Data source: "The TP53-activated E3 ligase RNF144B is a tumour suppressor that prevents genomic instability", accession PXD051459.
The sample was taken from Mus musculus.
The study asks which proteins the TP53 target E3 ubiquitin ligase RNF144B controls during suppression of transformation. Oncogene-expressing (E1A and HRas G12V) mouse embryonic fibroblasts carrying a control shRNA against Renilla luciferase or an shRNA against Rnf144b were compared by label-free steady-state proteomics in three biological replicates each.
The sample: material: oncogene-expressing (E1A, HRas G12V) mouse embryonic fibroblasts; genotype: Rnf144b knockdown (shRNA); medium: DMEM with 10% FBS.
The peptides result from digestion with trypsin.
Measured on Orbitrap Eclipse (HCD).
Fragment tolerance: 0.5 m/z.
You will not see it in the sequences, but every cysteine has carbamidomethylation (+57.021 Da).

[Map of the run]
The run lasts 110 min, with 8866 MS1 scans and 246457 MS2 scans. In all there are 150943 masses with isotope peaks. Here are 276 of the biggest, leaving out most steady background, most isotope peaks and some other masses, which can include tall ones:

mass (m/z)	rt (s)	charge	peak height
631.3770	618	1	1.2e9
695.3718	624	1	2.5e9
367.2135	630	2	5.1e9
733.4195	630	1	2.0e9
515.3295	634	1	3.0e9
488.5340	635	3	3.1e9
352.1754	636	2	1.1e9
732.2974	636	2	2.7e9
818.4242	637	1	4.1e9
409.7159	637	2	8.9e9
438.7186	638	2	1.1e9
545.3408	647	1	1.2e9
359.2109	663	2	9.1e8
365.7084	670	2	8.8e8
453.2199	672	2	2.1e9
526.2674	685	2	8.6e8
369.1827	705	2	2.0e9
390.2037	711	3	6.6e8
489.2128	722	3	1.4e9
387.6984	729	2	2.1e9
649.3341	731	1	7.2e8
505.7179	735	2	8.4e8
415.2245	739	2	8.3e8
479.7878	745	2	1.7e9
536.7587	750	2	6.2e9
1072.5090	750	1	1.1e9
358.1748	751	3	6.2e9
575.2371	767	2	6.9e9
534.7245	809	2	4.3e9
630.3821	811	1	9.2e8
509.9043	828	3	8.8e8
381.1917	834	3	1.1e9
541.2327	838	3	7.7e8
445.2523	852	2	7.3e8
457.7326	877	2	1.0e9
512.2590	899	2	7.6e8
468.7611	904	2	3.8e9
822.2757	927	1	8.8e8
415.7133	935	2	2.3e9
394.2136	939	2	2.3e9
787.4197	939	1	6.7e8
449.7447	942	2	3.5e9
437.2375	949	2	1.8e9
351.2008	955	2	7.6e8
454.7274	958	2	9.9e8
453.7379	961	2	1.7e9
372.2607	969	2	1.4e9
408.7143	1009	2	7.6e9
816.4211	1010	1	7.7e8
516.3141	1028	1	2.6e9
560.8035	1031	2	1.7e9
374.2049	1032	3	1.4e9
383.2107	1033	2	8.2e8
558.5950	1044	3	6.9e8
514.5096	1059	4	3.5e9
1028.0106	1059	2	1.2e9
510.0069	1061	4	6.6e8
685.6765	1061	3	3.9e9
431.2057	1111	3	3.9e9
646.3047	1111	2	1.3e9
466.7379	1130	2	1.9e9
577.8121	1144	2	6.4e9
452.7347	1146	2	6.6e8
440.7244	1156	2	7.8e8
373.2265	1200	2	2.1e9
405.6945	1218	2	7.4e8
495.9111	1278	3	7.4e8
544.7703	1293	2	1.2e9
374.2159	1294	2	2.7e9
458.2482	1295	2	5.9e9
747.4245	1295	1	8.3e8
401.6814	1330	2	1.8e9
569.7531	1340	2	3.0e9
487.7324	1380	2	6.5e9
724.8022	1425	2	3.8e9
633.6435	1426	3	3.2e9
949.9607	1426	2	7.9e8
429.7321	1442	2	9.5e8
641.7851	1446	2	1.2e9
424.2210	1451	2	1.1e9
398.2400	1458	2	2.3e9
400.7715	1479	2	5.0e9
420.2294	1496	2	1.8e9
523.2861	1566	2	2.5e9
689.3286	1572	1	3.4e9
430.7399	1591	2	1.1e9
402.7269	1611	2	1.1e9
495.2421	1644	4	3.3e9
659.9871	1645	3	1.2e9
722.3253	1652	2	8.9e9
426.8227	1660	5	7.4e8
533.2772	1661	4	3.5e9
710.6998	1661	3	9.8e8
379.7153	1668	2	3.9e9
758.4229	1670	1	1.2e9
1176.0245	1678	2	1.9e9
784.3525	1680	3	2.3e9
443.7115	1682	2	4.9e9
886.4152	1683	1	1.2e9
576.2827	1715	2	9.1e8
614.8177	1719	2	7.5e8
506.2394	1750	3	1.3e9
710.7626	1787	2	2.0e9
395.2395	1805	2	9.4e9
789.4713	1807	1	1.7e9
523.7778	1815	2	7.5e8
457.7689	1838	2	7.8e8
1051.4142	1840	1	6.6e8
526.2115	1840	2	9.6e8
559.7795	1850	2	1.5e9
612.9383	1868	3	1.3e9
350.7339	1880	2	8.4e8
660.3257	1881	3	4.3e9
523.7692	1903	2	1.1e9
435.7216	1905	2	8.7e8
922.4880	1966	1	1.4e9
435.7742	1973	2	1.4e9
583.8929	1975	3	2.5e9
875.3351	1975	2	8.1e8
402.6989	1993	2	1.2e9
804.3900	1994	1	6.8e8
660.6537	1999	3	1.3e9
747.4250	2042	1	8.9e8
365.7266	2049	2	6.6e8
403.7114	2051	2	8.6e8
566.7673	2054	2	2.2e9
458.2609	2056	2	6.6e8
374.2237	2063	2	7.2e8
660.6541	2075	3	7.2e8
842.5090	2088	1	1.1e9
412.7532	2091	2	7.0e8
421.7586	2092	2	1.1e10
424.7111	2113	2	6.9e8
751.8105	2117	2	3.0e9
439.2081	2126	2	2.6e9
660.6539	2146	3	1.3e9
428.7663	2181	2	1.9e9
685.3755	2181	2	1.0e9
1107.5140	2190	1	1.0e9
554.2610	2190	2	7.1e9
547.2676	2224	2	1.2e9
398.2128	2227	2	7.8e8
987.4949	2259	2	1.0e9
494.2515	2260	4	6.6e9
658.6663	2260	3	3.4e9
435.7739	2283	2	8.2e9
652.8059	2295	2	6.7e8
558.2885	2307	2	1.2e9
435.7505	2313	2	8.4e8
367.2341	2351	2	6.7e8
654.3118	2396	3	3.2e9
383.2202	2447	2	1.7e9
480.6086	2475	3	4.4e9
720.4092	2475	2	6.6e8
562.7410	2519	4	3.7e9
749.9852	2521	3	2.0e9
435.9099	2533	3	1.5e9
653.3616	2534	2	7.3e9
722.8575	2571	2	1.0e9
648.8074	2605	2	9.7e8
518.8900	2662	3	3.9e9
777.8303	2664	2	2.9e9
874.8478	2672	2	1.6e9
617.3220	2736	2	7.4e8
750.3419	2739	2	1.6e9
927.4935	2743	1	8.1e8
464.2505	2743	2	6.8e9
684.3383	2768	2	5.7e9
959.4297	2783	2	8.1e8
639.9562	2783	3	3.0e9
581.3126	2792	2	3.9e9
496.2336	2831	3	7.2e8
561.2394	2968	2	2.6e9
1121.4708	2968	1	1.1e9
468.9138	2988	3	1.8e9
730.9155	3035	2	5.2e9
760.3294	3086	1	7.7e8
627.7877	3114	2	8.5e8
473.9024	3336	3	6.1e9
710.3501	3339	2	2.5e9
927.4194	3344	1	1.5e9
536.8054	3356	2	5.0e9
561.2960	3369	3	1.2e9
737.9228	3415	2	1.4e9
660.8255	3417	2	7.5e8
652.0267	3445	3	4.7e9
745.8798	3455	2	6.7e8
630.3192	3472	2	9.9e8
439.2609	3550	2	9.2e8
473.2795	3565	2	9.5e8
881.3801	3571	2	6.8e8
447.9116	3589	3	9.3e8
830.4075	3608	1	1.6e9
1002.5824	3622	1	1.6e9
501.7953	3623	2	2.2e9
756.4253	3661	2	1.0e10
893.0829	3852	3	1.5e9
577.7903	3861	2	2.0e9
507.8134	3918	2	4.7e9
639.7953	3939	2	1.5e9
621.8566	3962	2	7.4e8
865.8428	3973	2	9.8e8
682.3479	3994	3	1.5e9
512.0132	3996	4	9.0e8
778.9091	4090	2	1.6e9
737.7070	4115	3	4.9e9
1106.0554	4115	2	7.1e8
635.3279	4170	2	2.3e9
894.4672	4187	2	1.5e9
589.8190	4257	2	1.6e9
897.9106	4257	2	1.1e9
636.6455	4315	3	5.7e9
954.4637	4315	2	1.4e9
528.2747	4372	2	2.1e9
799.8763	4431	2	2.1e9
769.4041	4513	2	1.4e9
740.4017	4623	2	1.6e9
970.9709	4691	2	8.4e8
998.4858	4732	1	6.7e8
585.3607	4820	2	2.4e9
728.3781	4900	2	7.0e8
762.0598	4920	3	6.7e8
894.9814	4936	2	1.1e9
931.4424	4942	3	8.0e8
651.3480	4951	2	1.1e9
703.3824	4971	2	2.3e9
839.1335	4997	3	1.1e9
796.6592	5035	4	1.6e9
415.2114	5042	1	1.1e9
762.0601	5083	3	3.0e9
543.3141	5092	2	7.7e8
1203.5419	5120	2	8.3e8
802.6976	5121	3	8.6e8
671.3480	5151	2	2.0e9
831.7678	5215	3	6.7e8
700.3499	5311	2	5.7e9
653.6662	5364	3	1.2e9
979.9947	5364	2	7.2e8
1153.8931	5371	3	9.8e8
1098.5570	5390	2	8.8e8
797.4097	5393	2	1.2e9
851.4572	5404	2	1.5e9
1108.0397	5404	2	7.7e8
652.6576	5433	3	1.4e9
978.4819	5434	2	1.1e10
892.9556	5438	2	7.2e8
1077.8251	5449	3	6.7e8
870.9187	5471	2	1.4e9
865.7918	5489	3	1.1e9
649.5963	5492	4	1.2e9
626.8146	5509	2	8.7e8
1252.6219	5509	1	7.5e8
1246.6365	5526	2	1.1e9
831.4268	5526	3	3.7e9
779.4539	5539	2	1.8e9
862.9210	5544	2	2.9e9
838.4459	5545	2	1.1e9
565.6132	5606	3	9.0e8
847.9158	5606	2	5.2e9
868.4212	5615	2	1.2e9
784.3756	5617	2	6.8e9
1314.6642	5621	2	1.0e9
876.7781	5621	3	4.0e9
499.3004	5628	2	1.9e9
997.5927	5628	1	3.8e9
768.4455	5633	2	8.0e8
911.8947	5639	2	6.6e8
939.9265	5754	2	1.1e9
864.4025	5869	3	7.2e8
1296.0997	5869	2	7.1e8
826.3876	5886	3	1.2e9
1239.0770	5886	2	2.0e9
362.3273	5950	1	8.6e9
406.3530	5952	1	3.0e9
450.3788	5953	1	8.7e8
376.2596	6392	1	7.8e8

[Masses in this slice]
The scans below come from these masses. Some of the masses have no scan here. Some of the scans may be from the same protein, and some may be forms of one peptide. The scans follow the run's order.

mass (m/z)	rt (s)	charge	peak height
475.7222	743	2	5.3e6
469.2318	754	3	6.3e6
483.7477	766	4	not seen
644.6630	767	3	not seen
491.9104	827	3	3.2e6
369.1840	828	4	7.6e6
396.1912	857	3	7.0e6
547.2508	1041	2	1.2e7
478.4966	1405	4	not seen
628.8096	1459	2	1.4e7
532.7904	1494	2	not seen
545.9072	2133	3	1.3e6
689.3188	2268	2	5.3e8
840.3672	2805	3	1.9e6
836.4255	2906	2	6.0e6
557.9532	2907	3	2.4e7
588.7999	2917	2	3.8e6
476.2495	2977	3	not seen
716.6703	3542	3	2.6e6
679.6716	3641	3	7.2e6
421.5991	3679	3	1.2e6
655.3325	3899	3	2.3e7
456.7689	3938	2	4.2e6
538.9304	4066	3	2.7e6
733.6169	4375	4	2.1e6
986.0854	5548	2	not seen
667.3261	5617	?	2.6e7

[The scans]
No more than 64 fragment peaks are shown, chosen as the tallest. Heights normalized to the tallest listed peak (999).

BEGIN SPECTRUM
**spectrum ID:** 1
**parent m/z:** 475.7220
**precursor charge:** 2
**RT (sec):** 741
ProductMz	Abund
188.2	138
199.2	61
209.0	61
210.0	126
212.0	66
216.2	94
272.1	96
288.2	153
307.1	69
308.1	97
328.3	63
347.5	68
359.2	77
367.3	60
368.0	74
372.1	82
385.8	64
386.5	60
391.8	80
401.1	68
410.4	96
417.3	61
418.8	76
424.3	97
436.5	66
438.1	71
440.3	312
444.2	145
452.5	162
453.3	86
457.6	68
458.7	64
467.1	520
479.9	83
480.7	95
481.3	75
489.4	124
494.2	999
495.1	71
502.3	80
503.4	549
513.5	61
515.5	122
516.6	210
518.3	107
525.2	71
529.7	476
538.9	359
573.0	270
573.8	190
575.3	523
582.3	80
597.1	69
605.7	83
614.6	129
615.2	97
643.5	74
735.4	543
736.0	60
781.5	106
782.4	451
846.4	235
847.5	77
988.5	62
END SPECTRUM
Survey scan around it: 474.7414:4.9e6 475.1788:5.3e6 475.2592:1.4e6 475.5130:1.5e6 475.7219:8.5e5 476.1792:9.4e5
Rank 1: NTCGTELR
Assignment confidence: almost certain, 99%
Source protein: Ubiquitin carboxyl-terminal hydrolase 34 (Usp34, Q6ZQ93)
Marked peaks:
188.2  a2
199.2  b2-NH3
216.2  b2
288.2  y2
417.3  y3
418.8  y7²⁺
467.1  parent-H2O²⁺
518.3  y4
575.3  y5
735.4  y6

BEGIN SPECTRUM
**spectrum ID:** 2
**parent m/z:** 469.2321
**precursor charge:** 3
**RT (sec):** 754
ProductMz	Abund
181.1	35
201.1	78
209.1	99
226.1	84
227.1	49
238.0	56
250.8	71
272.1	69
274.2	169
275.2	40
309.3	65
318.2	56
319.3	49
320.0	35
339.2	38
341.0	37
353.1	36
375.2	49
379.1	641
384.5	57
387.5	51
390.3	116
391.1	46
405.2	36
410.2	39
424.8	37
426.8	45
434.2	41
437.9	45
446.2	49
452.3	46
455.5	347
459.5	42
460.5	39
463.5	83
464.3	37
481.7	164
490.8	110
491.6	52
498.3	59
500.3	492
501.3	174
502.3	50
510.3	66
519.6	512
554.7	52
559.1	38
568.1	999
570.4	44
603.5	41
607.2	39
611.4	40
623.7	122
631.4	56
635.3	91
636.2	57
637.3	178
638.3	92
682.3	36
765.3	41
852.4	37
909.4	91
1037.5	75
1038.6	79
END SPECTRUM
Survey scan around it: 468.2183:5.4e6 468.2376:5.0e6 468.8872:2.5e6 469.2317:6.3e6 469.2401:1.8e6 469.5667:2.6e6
Rank 1: AAEPGAGSQHPEVR
Assignment confidence: almost certain, 98%
Source protein: DNA replication licensing factor MCM6 (Mcm6, P97311)
Marked peaks:
272.1  b3
274.2  y2
379.1  y11³⁺
426.8  y7²⁺
455.5  y8²⁺
463.5  parent-H2O³⁺
481.7  y9-H2O²⁺
490.8  y9²⁺
500.3  y4
501.3  y4 isotope
519.6  y10²⁺
568.1  y11²⁺
637.3  y5
638.3  y5 isotope
765.3  y6
852.4  y7
909.4  y8
1037.5  y10

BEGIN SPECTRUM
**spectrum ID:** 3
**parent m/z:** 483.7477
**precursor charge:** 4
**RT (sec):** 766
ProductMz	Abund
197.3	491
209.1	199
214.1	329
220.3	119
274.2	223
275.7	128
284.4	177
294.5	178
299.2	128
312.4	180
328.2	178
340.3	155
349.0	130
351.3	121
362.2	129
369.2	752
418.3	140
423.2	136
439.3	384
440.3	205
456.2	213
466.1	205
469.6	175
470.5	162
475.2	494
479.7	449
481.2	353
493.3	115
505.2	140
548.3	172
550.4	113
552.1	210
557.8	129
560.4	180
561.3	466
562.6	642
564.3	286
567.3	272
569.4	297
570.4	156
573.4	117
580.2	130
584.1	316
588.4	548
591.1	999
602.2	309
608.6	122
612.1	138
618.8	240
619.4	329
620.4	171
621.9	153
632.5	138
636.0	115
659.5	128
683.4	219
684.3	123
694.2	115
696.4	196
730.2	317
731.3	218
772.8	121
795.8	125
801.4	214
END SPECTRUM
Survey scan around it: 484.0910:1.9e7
Rank 1: GRPQQEVQAHAAAPENTK
Assignment confidence: almost certain, 99%
Source protein: DLG associated protein 5 (Dlgap5, A0A0R4J0G7)
Marked peaks:
214.1  b2
220.3  b4²⁺
284.4  b5²⁺
362.2  y3
439.3  b4
505.2  y10²⁺
562.6  b16³⁺
567.3  b5
569.4  y11²⁺
588.4  y5
602.2  b11²⁺
618.8  y12²⁺
659.5  y6
683.4  y13²⁺
696.4  b6
730.2  y7
801.4  y8

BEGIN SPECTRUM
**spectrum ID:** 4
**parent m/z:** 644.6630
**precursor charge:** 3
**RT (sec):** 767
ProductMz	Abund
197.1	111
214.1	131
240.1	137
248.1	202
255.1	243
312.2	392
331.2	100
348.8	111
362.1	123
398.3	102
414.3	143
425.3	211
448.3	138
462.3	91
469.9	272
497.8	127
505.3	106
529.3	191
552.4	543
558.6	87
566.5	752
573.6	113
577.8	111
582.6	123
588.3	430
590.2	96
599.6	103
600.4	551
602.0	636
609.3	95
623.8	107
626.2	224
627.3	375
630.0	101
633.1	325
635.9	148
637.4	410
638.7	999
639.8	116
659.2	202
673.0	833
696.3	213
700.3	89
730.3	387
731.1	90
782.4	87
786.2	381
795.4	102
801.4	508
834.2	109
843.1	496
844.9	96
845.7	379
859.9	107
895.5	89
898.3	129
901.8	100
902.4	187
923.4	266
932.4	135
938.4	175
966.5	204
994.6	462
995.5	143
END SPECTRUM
The same neutral mass as scan 3, at another charge and at about the same time. Recurring here: that scan's b6, b11²⁺, y3, y5, y6, y7, y8 and y10²⁺.
Rank 1: GRPQQEVQAHAAAPENTK
Assignment confidence: almost certain, 99%
Source protein: DLG associated protein 5 (Dlgap5, A0A0R4J0G7)
Marked peaks:
197.1  b2-NH3
214.1  b2
248.1  y2
348.8  b6²⁺
362.1  y3
398.3  b7²⁺
462.3  b8²⁺
469.9  y9²⁺
497.8  b9²⁺
505.3  y10²⁺
566.5  b10²⁺
588.3  y5
602.0  b11²⁺
637.4  b12²⁺
638.7  parent-H2O³⁺
659.2  y6
673.0  b13²⁺
696.3  b6
730.3  y7
786.2  b15²⁺
795.4  b7
801.4  y8
843.1  b16²⁺
859.9  y16²⁺
923.4  b8
938.4  y9
994.6  b9
995.5  b9 isotope

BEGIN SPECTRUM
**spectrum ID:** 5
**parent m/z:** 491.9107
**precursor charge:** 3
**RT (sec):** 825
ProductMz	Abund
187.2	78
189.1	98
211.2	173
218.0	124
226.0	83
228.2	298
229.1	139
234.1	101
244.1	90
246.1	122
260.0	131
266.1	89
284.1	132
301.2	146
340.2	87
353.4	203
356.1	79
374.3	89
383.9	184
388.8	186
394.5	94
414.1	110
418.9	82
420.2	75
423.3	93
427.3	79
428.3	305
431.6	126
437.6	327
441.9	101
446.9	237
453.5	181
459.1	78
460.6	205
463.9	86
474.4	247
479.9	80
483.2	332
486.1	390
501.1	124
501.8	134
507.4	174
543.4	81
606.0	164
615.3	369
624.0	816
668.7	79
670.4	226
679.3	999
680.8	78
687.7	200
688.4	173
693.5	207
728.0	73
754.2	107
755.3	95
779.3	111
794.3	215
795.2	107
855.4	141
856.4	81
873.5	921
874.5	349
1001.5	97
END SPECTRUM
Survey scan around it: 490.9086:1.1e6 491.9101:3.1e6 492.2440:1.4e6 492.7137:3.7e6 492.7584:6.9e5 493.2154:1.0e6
Rank 1: VQNMKPEEYAHK
Assignment confidence: almost certain, 99%
Source protein: Interferon-induced helicase C domain-containing protein 1 (Ifih1, Q8R5F7)
Marked peaks:
228.2  b2
266.1  y2-H2O
284.1  y2
301.2  b5²⁺
388.8  y6²⁺
414.1  b7²⁺
428.3  y7-H2O²⁺
437.6  y7²⁺
459.1  y11³⁺
486.1  parent-H2O³⁺
501.1  y8²⁺ or y4-NH3
624.0  y10²⁺
687.7  y11²⁺
873.5  y7
874.5  y7 isotope
1001.5  y8

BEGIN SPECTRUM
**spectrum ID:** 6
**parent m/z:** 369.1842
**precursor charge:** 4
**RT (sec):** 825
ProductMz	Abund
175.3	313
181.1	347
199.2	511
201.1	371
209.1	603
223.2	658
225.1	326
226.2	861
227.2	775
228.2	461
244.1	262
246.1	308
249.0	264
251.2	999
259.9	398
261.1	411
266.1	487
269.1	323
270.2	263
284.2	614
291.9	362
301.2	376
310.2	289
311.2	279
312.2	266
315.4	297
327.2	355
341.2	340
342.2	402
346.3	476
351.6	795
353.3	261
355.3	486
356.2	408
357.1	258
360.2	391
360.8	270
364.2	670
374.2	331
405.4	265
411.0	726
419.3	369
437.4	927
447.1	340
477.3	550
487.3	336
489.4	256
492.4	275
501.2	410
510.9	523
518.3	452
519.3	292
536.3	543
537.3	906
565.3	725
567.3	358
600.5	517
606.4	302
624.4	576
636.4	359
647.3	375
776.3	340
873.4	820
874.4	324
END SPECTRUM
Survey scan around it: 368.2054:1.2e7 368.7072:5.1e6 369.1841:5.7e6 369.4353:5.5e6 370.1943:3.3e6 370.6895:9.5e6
The same neutral mass as scan 5, in a different charge state and at about the same time. Recurring here: that scan's b5²⁺, y2, y7 and y7²⁺.
Rank 1: VQNMKPEEYAHK
Assignment confidence: almost certain, 99%
Source protein: Interferon-induced helicase C domain-containing protein 1 (Ifih1, Q8R5F7)
Marked peaks:
284.2  y2
301.2  b5²⁺
342.2  b3
355.3  y3
405.4  b7-H2O²⁺
437.4  y7²⁺
492.4  y8-H2O²⁺
518.3  y4
647.3  y5
776.3  y6
873.4  y7
874.4  y7 isotope

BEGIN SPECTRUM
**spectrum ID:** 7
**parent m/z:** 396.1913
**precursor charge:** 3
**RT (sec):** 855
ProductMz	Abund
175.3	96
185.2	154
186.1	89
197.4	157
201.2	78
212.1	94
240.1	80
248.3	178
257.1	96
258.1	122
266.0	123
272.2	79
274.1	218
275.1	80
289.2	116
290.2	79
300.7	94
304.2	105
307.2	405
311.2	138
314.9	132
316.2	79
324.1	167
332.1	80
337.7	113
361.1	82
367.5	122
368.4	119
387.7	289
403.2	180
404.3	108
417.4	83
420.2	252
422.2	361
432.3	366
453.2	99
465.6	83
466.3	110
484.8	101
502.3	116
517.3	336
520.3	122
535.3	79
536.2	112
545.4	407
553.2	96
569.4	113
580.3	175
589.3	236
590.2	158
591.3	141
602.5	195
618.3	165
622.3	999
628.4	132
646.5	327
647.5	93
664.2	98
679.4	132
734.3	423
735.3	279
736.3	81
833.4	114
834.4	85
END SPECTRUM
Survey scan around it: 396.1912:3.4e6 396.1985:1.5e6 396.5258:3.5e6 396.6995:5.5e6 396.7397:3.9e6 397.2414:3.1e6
Rank 1: AANPVSGHYDR
Assignment confidence: highly likely, 90%
Source protein: DNA replication licensing factor MCM6 (Mcm6, P97311)
Marked peaks:
240.1  b3-NH3
257.1  b3
272.2  y2-H2O
324.1  y5²⁺
367.5  y6²⁺ or b8²⁺
417.4  y7²⁺
453.2  y3 or b5
734.3  y6 or b8
833.4  y7

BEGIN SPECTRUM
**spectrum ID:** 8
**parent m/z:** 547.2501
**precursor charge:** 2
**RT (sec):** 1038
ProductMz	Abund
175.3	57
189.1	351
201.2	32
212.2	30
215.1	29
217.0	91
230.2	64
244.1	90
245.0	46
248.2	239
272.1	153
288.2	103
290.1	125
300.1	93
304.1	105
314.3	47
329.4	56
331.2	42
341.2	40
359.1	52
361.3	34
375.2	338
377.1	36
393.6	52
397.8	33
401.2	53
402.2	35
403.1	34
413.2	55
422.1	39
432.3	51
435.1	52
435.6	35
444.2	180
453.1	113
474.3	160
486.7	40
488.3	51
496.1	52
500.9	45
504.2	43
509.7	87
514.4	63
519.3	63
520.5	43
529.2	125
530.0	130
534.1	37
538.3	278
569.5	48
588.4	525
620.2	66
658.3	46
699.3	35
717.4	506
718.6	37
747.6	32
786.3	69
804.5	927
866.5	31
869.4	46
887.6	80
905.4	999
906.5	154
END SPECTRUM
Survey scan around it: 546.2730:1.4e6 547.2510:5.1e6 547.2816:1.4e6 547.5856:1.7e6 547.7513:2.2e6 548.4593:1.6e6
Rank 1: GMTSENVAER
Assignment confidence: almost certain, 99%
Source protein: 3-ketoacyl-CoA thiolase A, peroxisomal (Acaa1a, Q921H8)
Marked peaks:
175.3  y1
189.1  b2
272.1  b3-H2O
290.1  b3
304.1  y2
375.2  y3
377.1  b4
444.2  y8-H2O²⁺
453.1  y8²⁺
474.3  y4
488.3  b5-H2O
538.3  parent-H2O²⁺
588.4  y5
620.2  b6
717.4  y6
718.6  y6 isotope
786.3  y7-H2O
804.5  y7
887.6  y8-H2O
905.4  y8
906.5  y8 isotope

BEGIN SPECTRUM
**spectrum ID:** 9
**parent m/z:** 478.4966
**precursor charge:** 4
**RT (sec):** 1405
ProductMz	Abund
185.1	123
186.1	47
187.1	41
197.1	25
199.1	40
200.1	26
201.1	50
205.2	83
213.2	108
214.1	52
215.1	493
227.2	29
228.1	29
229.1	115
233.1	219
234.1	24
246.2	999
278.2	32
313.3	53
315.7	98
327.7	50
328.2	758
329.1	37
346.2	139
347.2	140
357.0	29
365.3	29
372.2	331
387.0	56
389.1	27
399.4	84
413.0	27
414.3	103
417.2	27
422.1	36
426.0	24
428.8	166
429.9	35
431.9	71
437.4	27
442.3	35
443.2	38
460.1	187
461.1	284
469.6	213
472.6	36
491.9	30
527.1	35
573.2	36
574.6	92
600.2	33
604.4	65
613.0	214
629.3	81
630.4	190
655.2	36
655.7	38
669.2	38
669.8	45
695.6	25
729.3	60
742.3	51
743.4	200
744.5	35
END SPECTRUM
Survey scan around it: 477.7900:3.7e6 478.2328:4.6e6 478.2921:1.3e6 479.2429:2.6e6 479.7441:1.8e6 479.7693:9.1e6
Rank 1: VTDLAELPSEILGAPEAAD
Assignment confidence: more likely than not, 80%
Alternative assignments: anything else - less likely, 20%
Source protein: HECT domain E3 ubiquitin protein ligase 4 (Hectd4, E9Q2E4), if the peptide is right
Marked peaks:
201.1  b2
205.2  y2
215.1  b4²⁺
573.2  y6
629.3  b6
630.4  y7
742.3  b7
743.4  y8
744.5  y8 isotope

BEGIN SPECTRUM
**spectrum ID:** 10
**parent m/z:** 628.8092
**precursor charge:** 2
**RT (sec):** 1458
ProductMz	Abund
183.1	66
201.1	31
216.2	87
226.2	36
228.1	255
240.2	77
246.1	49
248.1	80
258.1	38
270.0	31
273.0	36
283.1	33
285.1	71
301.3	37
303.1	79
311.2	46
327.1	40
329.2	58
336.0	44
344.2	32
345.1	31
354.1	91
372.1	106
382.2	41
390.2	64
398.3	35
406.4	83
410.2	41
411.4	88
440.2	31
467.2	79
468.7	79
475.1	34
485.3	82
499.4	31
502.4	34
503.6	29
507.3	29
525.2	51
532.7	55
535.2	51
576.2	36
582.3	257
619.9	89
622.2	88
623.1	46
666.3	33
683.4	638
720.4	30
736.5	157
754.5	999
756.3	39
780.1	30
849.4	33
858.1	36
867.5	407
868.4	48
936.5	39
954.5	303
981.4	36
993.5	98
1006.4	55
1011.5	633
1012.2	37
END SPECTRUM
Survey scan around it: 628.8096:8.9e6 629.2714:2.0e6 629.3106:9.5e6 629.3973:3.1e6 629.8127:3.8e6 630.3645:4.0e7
Rank 1: SSAGSLATGNYTK
Assignment confidence: almost certain, 99%
Source protein: Uridine 5'-monophosphate synthase (Umps, P13439)
Marked peaks:
228.1  b3-H2O
246.1  b3
248.1  y2
285.1  b4-H2O
303.1  b4
372.1  b5-H2O
390.2  b5
485.3  b6-H2O
507.3  y4-H2O
525.2  y4
582.3  y5
619.9  parent-H2O²⁺
666.3  y6-NH3
683.4  y6
754.5  y7
849.4  y8-H2O
867.5  y8
868.4  y8 isotope
936.5  y9-H2O
954.5  y9
993.5  y10-H2O
1011.5  y10

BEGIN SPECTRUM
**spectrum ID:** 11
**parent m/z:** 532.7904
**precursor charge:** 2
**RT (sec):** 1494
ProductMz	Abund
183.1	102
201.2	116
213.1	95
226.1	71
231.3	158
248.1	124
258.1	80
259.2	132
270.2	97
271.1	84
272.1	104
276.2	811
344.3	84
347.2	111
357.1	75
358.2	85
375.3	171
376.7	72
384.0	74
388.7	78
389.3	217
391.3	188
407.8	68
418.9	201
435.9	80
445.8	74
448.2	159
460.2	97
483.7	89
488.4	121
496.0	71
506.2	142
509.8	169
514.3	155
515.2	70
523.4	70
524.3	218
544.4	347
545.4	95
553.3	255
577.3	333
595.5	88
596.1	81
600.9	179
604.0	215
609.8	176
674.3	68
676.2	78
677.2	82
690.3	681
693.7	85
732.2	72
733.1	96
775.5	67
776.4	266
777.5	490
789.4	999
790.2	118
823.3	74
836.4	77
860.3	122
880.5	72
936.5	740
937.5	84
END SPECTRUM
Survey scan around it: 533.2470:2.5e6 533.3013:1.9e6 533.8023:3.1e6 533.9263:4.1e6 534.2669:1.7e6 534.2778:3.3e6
Rank 1: KFVIADDTR
Assignment confidence: almost certain, 99%
Source protein: Interferon-induced helicase C domain-containing protein 1 (Ifih1, Q8R5F7)
Marked peaks:
248.1  a2
259.2  b2-NH3 or y2-NH3
276.2  y2 or b2
347.2  a3
357.1  b3-H2O
358.2  b3-NH3
375.3  b3
391.3  y3
445.8  b8²⁺
488.4  b4
506.2  y4
577.3  y5
674.3  b6
690.3  y6
789.4  y7
790.2  y7 isotope
936.5  y8
937.5  y8 isotope

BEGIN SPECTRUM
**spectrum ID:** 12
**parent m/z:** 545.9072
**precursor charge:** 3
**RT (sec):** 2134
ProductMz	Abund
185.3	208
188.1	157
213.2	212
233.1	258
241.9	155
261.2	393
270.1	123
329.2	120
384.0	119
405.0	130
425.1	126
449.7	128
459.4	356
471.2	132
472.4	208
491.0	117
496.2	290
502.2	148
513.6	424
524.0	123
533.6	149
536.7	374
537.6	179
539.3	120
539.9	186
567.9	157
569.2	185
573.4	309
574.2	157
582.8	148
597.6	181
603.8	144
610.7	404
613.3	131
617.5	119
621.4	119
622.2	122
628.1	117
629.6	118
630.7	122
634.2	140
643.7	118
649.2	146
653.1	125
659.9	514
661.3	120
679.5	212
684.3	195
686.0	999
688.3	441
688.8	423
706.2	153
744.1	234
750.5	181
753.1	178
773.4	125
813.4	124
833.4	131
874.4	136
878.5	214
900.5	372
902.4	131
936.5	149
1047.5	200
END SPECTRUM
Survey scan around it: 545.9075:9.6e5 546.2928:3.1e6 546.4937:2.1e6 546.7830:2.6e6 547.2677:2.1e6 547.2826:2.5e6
Rank 1: MEGPSSFSEDGSHIR
Assignment confidence: almost certain, 99%
Source protein: Ubiquitin carboxyl-terminal hydrolase 34 (Usp34, Q6ZQ93)
Marked peaks:
213.2  y3²⁺
233.1  a2
261.2  b2
459.4  y13³⁺
502.2  b5
567.9  y10²⁺
569.2  y5
659.9  y12²⁺
684.3  y6
688.3  y13²⁺
753.1  y14²⁺
813.4  y7
900.5  y8
1047.5  y9

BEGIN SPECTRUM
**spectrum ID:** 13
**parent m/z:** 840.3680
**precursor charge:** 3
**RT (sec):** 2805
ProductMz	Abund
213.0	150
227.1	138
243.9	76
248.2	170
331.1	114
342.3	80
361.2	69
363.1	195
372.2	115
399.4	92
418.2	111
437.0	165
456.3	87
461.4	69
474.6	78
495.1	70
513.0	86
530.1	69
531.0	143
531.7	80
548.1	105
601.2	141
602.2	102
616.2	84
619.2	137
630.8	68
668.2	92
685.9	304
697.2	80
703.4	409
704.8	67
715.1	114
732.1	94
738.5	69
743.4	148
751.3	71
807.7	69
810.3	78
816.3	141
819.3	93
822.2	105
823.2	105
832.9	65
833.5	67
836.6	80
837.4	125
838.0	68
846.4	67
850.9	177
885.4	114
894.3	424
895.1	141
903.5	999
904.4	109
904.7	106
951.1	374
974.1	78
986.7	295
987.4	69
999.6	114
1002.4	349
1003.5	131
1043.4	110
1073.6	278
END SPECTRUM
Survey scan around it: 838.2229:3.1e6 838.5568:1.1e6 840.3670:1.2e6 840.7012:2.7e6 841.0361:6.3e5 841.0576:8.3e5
Rank 1: SCDGQALSSQDPEAAVSLSCGHSR
Assignment confidence: almost certain, 99%
Source protein: Ubiquitin carboxyl-terminal hydrolase 34 (Usp34, Q6ZQ93)
Marked peaks:
248.2  b2
363.1  b3
399.4  y3
456.3  y4
530.1  b5-H2O
548.1  b5
601.2  b6-H2O
616.2  y5
619.2  b6
685.9  y13²⁺
703.4  y6
732.1  b7
743.4  y14²⁺
807.7  y15²⁺
816.3  y7
819.3  b8
850.9  y16²⁺
885.4  y8-H2O or y17-H2O²⁺
894.3  y17²⁺
903.5  y8
904.4  y8 isotope
951.1  y18²⁺
986.7  y19²⁺
1002.4  y9
1003.5  y9 isotope
1073.6  y10

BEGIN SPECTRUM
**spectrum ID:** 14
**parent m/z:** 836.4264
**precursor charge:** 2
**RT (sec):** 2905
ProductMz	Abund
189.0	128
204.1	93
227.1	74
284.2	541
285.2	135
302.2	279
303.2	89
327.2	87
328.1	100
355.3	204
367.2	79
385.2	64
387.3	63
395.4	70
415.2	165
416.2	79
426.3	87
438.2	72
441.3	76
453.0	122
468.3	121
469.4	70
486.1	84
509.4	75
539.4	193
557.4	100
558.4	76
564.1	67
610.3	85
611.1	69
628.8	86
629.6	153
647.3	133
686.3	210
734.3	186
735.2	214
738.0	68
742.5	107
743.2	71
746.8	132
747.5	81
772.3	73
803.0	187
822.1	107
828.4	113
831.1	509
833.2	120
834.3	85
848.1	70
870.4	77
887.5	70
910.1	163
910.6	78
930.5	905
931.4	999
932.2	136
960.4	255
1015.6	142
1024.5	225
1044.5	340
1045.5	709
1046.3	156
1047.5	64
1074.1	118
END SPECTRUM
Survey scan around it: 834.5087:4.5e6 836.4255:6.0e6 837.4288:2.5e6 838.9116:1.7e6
Rank 1: TSILAAANPVSGHYDR
Assignment confidence: almost certain, 99%
Source protein: DNA replication licensing factor MCM6 (Mcm6, P97311)
Marked peaks:
189.0  b2
284.2  b3-H2O
302.2  b3
387.3  a4
415.2  b4
468.3  b5-H2O
539.4  b6-H2O
557.4  b6
610.3  b7-H2O
647.3  y5
734.3  y6
742.5  b8 or y14²⁺
910.6  a10
930.5  y8
1044.5  y9

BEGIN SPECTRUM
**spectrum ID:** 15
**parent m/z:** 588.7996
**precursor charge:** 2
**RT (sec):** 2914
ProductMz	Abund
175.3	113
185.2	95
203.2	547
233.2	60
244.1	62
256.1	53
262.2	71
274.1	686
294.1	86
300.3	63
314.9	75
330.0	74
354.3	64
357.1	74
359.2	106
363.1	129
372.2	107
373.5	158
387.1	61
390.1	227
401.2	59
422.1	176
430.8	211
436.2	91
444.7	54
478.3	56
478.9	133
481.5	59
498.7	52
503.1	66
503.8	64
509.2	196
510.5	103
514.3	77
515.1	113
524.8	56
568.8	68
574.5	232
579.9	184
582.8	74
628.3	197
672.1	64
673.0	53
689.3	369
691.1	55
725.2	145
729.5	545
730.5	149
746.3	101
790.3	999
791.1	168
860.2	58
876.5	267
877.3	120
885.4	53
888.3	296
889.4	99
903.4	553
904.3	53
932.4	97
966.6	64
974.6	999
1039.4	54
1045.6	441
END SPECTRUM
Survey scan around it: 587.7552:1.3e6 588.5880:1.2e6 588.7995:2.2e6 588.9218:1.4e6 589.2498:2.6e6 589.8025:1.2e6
Rank 1: no confident match

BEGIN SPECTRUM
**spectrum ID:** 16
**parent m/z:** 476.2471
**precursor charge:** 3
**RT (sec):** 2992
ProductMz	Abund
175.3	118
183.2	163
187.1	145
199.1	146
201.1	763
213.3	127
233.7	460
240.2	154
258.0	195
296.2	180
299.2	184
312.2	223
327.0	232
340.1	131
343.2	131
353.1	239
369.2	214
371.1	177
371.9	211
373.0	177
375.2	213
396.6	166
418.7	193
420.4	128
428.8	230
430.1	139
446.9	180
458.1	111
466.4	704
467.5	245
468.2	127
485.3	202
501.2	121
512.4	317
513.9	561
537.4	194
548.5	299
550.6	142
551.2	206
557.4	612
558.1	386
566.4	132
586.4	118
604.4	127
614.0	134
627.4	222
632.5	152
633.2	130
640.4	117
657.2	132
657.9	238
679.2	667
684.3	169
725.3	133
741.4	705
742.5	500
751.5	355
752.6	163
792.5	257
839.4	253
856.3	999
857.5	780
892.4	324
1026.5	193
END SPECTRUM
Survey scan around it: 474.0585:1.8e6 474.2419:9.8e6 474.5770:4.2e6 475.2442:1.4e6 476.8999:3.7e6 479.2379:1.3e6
Rank 1: LSLSGLDGGDSIHR
Assignment confidence: almost certain, 99%
Source protein: Ubiquitin carboxyl-terminal hydrolase 34 (Usp34, Q6ZQ93)
Marked peaks:
175.3  y1
183.2  b2-H2O
201.1  b2
213.3  y3²⁺
296.2  b3-H2O
312.2  y2
371.1  y7²⁺
428.8  y8²⁺
458.1  b5 or b10²⁺
485.3  y9²⁺
512.4  y4
513.9  y10²⁺
557.4  y11²⁺
614.0  y12²⁺
627.4  y5
684.3  y6
741.4  y7
856.3  y8
1026.5  y10

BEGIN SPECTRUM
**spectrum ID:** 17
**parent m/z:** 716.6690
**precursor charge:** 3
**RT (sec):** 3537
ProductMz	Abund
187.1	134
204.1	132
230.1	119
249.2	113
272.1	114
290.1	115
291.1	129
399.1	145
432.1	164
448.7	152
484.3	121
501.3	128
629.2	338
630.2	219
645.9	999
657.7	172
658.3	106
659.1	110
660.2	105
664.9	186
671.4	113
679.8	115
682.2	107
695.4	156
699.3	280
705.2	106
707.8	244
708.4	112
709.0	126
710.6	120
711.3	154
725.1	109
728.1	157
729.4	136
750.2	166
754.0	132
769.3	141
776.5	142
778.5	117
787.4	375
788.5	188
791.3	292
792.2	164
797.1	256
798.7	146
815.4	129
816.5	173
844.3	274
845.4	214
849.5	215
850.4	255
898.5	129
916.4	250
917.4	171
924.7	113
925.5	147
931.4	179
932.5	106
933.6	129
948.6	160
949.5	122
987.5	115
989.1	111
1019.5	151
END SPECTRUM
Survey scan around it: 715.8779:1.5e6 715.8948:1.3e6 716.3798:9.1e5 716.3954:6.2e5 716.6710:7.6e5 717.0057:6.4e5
Rank 1: AAECPDFPVSSAEGTPIQGSK
Assignment confidence: highly likely, 90%
Source protein: Dystonin (Dst, S4R1P5)
Marked peaks:
272.1  b3
291.1  y3
432.1  b4
629.2  y6
679.8  y14²⁺
787.4  y8
788.5  y8 isotope
791.3  b7
792.2  b7 isotope
916.4  y9
917.4  y9 isotope
987.5  y10 or b9

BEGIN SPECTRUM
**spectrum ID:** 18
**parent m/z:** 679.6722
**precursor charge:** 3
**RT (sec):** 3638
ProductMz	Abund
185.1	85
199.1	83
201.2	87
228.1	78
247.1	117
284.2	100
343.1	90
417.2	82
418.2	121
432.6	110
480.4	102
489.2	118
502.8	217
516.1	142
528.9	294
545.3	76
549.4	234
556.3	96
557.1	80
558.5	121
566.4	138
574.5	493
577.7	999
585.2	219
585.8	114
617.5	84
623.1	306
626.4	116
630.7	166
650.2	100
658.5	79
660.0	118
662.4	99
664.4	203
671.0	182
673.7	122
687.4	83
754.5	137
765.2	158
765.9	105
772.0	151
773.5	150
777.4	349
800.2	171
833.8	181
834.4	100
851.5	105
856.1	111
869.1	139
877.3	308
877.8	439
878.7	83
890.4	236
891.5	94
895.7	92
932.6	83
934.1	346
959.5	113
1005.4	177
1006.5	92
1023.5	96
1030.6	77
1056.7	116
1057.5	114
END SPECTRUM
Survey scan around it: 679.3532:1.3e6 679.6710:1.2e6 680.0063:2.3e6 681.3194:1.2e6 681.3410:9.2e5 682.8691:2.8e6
Rank 1: GLISHMQQHDILDTLCR
Assignment confidence: almost certain, 99%
Source protein: Ubiquitin carboxyl-terminal hydrolase 34 (Usp34, Q6ZQ93)
Marked peaks:
284.2  b3
549.4  y4
574.5  b10²⁺
623.1  y15³⁺
664.4  y5
687.4  b12²⁺
777.4  y6
833.8  y13²⁺
877.8  y14²⁺
890.4  y7
891.5  y7 isotope
934.1  y15²⁺
1005.4  y8
1006.5  y8 isotope

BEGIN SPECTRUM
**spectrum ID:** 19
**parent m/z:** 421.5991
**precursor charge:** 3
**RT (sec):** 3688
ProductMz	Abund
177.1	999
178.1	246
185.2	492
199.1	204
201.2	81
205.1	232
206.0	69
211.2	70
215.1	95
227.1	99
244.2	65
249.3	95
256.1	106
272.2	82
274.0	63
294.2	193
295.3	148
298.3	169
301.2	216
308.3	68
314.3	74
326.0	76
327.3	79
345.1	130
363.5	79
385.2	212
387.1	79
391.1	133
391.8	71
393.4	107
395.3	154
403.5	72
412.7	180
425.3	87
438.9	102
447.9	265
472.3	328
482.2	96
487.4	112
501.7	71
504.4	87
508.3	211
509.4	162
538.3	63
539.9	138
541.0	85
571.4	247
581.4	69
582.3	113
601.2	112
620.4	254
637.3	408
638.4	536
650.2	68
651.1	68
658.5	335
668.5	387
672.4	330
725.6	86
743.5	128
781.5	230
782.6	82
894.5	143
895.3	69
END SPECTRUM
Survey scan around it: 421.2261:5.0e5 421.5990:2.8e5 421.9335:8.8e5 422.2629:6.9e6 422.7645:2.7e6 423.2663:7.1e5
Rank 1: ALALLLSVHTPK
Assignment confidence: almost certain, 99%
Source protein: Ubiquitin carboxyl-terminal hydrolase 34 (Usp34, Q6ZQ93)
Marked peaks:
185.2  b2
227.1  y2-NH3
244.2  y2
256.1  b3
298.3  b6²⁺
327.3  y3-H2O
345.1  y3
438.9  y8-H2O²⁺
447.9  y8²⁺
504.4  y9²⁺
539.9  y10²⁺
581.4  y5
668.5  y6
781.5  y7 or b8
894.5  y8
895.3  y8 isotope

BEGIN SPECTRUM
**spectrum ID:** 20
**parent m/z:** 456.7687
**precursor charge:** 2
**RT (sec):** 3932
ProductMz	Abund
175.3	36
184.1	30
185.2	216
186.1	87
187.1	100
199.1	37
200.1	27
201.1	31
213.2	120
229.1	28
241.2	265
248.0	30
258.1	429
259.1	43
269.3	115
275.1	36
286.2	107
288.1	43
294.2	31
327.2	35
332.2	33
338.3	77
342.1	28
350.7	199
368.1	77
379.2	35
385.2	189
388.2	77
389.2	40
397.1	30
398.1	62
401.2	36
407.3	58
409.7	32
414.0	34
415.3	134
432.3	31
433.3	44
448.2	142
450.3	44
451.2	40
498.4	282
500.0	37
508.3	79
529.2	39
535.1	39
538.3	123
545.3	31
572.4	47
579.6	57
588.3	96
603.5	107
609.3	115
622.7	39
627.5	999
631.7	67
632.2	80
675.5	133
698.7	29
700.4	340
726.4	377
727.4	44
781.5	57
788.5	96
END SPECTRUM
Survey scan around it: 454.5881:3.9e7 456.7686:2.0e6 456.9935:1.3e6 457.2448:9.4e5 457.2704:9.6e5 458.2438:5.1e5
Rank 1: WVELPIR
Assignment confidence: almost certain, 99%
Source protein: Interferon-induced helicase C domain-containing protein 1 (Ifih1, Q8R5F7)
Marked peaks:
258.1  a2
286.2  b2
385.2  y3
397.1  b3-H2O
415.3  b3
498.4  y4
609.3  y5-H2O
627.5  y5
726.4  y6
727.4  y6 isotope

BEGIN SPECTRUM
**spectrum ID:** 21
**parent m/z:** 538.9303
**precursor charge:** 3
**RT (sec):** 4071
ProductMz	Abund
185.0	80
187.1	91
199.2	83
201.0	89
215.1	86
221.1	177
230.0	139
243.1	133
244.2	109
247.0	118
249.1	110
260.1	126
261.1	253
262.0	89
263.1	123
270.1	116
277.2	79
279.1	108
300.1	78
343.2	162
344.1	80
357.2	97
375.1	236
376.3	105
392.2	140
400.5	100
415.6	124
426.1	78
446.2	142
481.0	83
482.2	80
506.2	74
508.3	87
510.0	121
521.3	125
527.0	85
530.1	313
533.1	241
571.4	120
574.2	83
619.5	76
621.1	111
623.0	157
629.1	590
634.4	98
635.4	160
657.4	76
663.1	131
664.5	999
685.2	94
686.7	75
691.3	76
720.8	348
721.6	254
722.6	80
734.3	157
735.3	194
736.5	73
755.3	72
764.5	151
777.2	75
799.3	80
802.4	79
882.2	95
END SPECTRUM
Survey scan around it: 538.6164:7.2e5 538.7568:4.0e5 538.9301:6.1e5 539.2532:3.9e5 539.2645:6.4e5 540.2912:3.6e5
Rank 1: QGGMFLTRAMSGNNK via the M+3 peak
Assignment confidence: about even, 55%
Alternative assignments: anything else - about even, 45%
Source protein: Heat shock 70 kDa protein 13 (Hspa13, Q8BM72), if the peptide is right
Marked peaks:
215.1  a3
243.1  b3
261.1  y2
357.2  y3-H2O or b4-NH3
375.1  y3
446.2  b8²⁺
521.3  b5
619.5  b12²⁺
634.4  b6
685.2  y12²⁺
735.3  b7
736.5  b7 isotope

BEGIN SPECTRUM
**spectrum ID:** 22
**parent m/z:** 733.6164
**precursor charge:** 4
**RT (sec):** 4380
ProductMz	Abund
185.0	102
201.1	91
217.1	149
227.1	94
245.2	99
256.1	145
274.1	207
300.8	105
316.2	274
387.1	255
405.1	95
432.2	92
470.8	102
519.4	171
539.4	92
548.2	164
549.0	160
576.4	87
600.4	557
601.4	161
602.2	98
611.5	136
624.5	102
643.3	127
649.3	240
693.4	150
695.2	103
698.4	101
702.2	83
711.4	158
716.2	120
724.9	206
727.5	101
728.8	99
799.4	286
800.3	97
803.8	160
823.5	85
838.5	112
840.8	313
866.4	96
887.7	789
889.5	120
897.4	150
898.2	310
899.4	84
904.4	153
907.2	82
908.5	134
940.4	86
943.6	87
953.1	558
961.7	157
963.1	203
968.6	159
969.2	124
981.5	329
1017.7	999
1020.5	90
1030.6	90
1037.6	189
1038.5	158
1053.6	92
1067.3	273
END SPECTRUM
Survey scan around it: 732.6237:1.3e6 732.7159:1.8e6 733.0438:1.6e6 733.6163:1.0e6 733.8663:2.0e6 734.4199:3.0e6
Rank 1: RVS[Phospho]PEPELQLRPYQMEVAQPALDGK
Assignment confidence: highly likely, 95%
Source protein: Interferon-induced helicase C domain-containing protein 1 (Ifih1, Q8R5F7)
Marked peaks:
256.1  b2
405.1  b3-H2O
432.2  y4
600.4  y6
601.4  y6 isotope
649.3  b5
711.4  y7-NH3
799.4  y8
800.3  y8 isotope
823.5  b13²⁺
838.5  b14-H3PO4²⁺
887.7  b14²⁺
898.2  y9
899.4  y9 isotope
908.5  y16²⁺
953.1  b15²⁺
968.6  b16-H3PO4²⁺
1017.7  b16²⁺
1053.6  b18-H3PO4²⁺
1067.3  b17²⁺

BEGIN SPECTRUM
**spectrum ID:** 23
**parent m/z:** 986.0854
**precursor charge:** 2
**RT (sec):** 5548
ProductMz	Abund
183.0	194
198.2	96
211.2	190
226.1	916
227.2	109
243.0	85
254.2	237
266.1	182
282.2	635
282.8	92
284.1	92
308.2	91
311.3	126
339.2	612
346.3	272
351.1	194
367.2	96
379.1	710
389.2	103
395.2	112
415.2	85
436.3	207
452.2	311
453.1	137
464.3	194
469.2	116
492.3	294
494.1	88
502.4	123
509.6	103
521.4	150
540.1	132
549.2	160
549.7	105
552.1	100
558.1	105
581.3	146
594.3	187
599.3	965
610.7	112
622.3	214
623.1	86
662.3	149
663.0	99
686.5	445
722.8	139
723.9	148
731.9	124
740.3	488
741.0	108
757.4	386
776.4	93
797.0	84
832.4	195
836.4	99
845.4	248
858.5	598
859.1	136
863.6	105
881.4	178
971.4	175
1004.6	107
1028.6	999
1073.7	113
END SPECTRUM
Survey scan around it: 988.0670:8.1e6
Rank 1: PAIPLPQILGLTASPGVGAAK
Assignment confidence: almost certain, 98%
Source protein: Interferon-induced helicase C domain-containing protein 1 (Ifih1, Q8R5F7)
Marked peaks:
254.2  a3
282.2  b3
346.3  y4
379.1  b4
464.3  a5
492.3  b5
502.4  y6
581.3  y7-H2O
599.3  y7
686.5  y8
740.3  y16²⁺
757.4  y9
797.0  y17²⁺
858.5  y10
971.4  y11
1028.6  y12

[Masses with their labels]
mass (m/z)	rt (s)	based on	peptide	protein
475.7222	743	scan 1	NTCGTELR	Usp34
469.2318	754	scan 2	AAEPGAGSQHPEVR	Mcm6
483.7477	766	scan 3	GRPQQEVQAHAAAPENTK	Dlgap5
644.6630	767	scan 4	GRPQQEVQAHAAAPENTK	Dlgap5
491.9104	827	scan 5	VQNMKPEEYAHK	Ifih1
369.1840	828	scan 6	VQNMKPEEYAHK	Ifih1
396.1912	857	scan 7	AANPVSGHYDR	Mcm6
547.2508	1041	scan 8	GMTSENVAER	Acaa1a
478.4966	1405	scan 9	VTDLAELPSEILGAPEAAD (uncertain)	Hectd4, if the peptide is right
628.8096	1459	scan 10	SSAGSLATGNYTK	Umps
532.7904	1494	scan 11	KFVIADDTR	Ifih1
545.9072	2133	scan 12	MEGPSSFSEDGSHIR	Usp34
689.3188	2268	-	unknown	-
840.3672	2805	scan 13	SCDGQALSSQDPEAAVSLSCGHSR	Usp34
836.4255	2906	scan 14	TSILAAANPVSGHYDR	Mcm6
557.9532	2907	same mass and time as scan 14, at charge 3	TSILAAANPVSGHYDR	Mcm6
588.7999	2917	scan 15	unknown	-
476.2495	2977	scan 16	LSLSGLDGGDSIHR	Usp34
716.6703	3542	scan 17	AAECPDFPVSSAEGTPIQGSK	Dst
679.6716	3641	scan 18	GLISHMQQHDILDTLCR	Usp34
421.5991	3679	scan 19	ALALLLSVHTPK	Usp34
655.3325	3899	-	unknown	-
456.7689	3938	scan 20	WVELPIR	Ifih1
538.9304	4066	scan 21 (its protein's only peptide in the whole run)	QGGMFLTRAMSGNNK via the M+3 peak (uncertain)	Hspa13, if the peptide is right (rests on one peptide)
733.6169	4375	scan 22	RVS[Phospho]PEPELQLRPYQMEVAQPALDGK	Ifih1
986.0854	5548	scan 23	PAIPLPQILGLTASPGVGAAK	Ifih1
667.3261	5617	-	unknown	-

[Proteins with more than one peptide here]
- Scans 1, 12, 13, 16, 18 and 19: 6 peptides of Ubiquitin carboxyl-terminal hydrolase 34 (Usp34, Q6ZQ93). These scans cover residues 662-669, 1717-1730, 3332-3343, 3454-3468 and 3521-3561 of its 3582 residues.
- Scans 2, 7 and 14: 3 peptides of DNA replication licensing factor MCM6 (Mcm6, P97311). These scans cover residues 6-19 and 497-512 of its 821 residues.
- Scans 5, 6, 11, 20, 22 and 23: 5 peptides of Interferon-induced helicase C domain-containing protein 1 (Ifih1, Q8R5F7). These scans cover residues 300-324, 478-498, 539-547, 861-872 and 1003-1009 of its 1025 residues.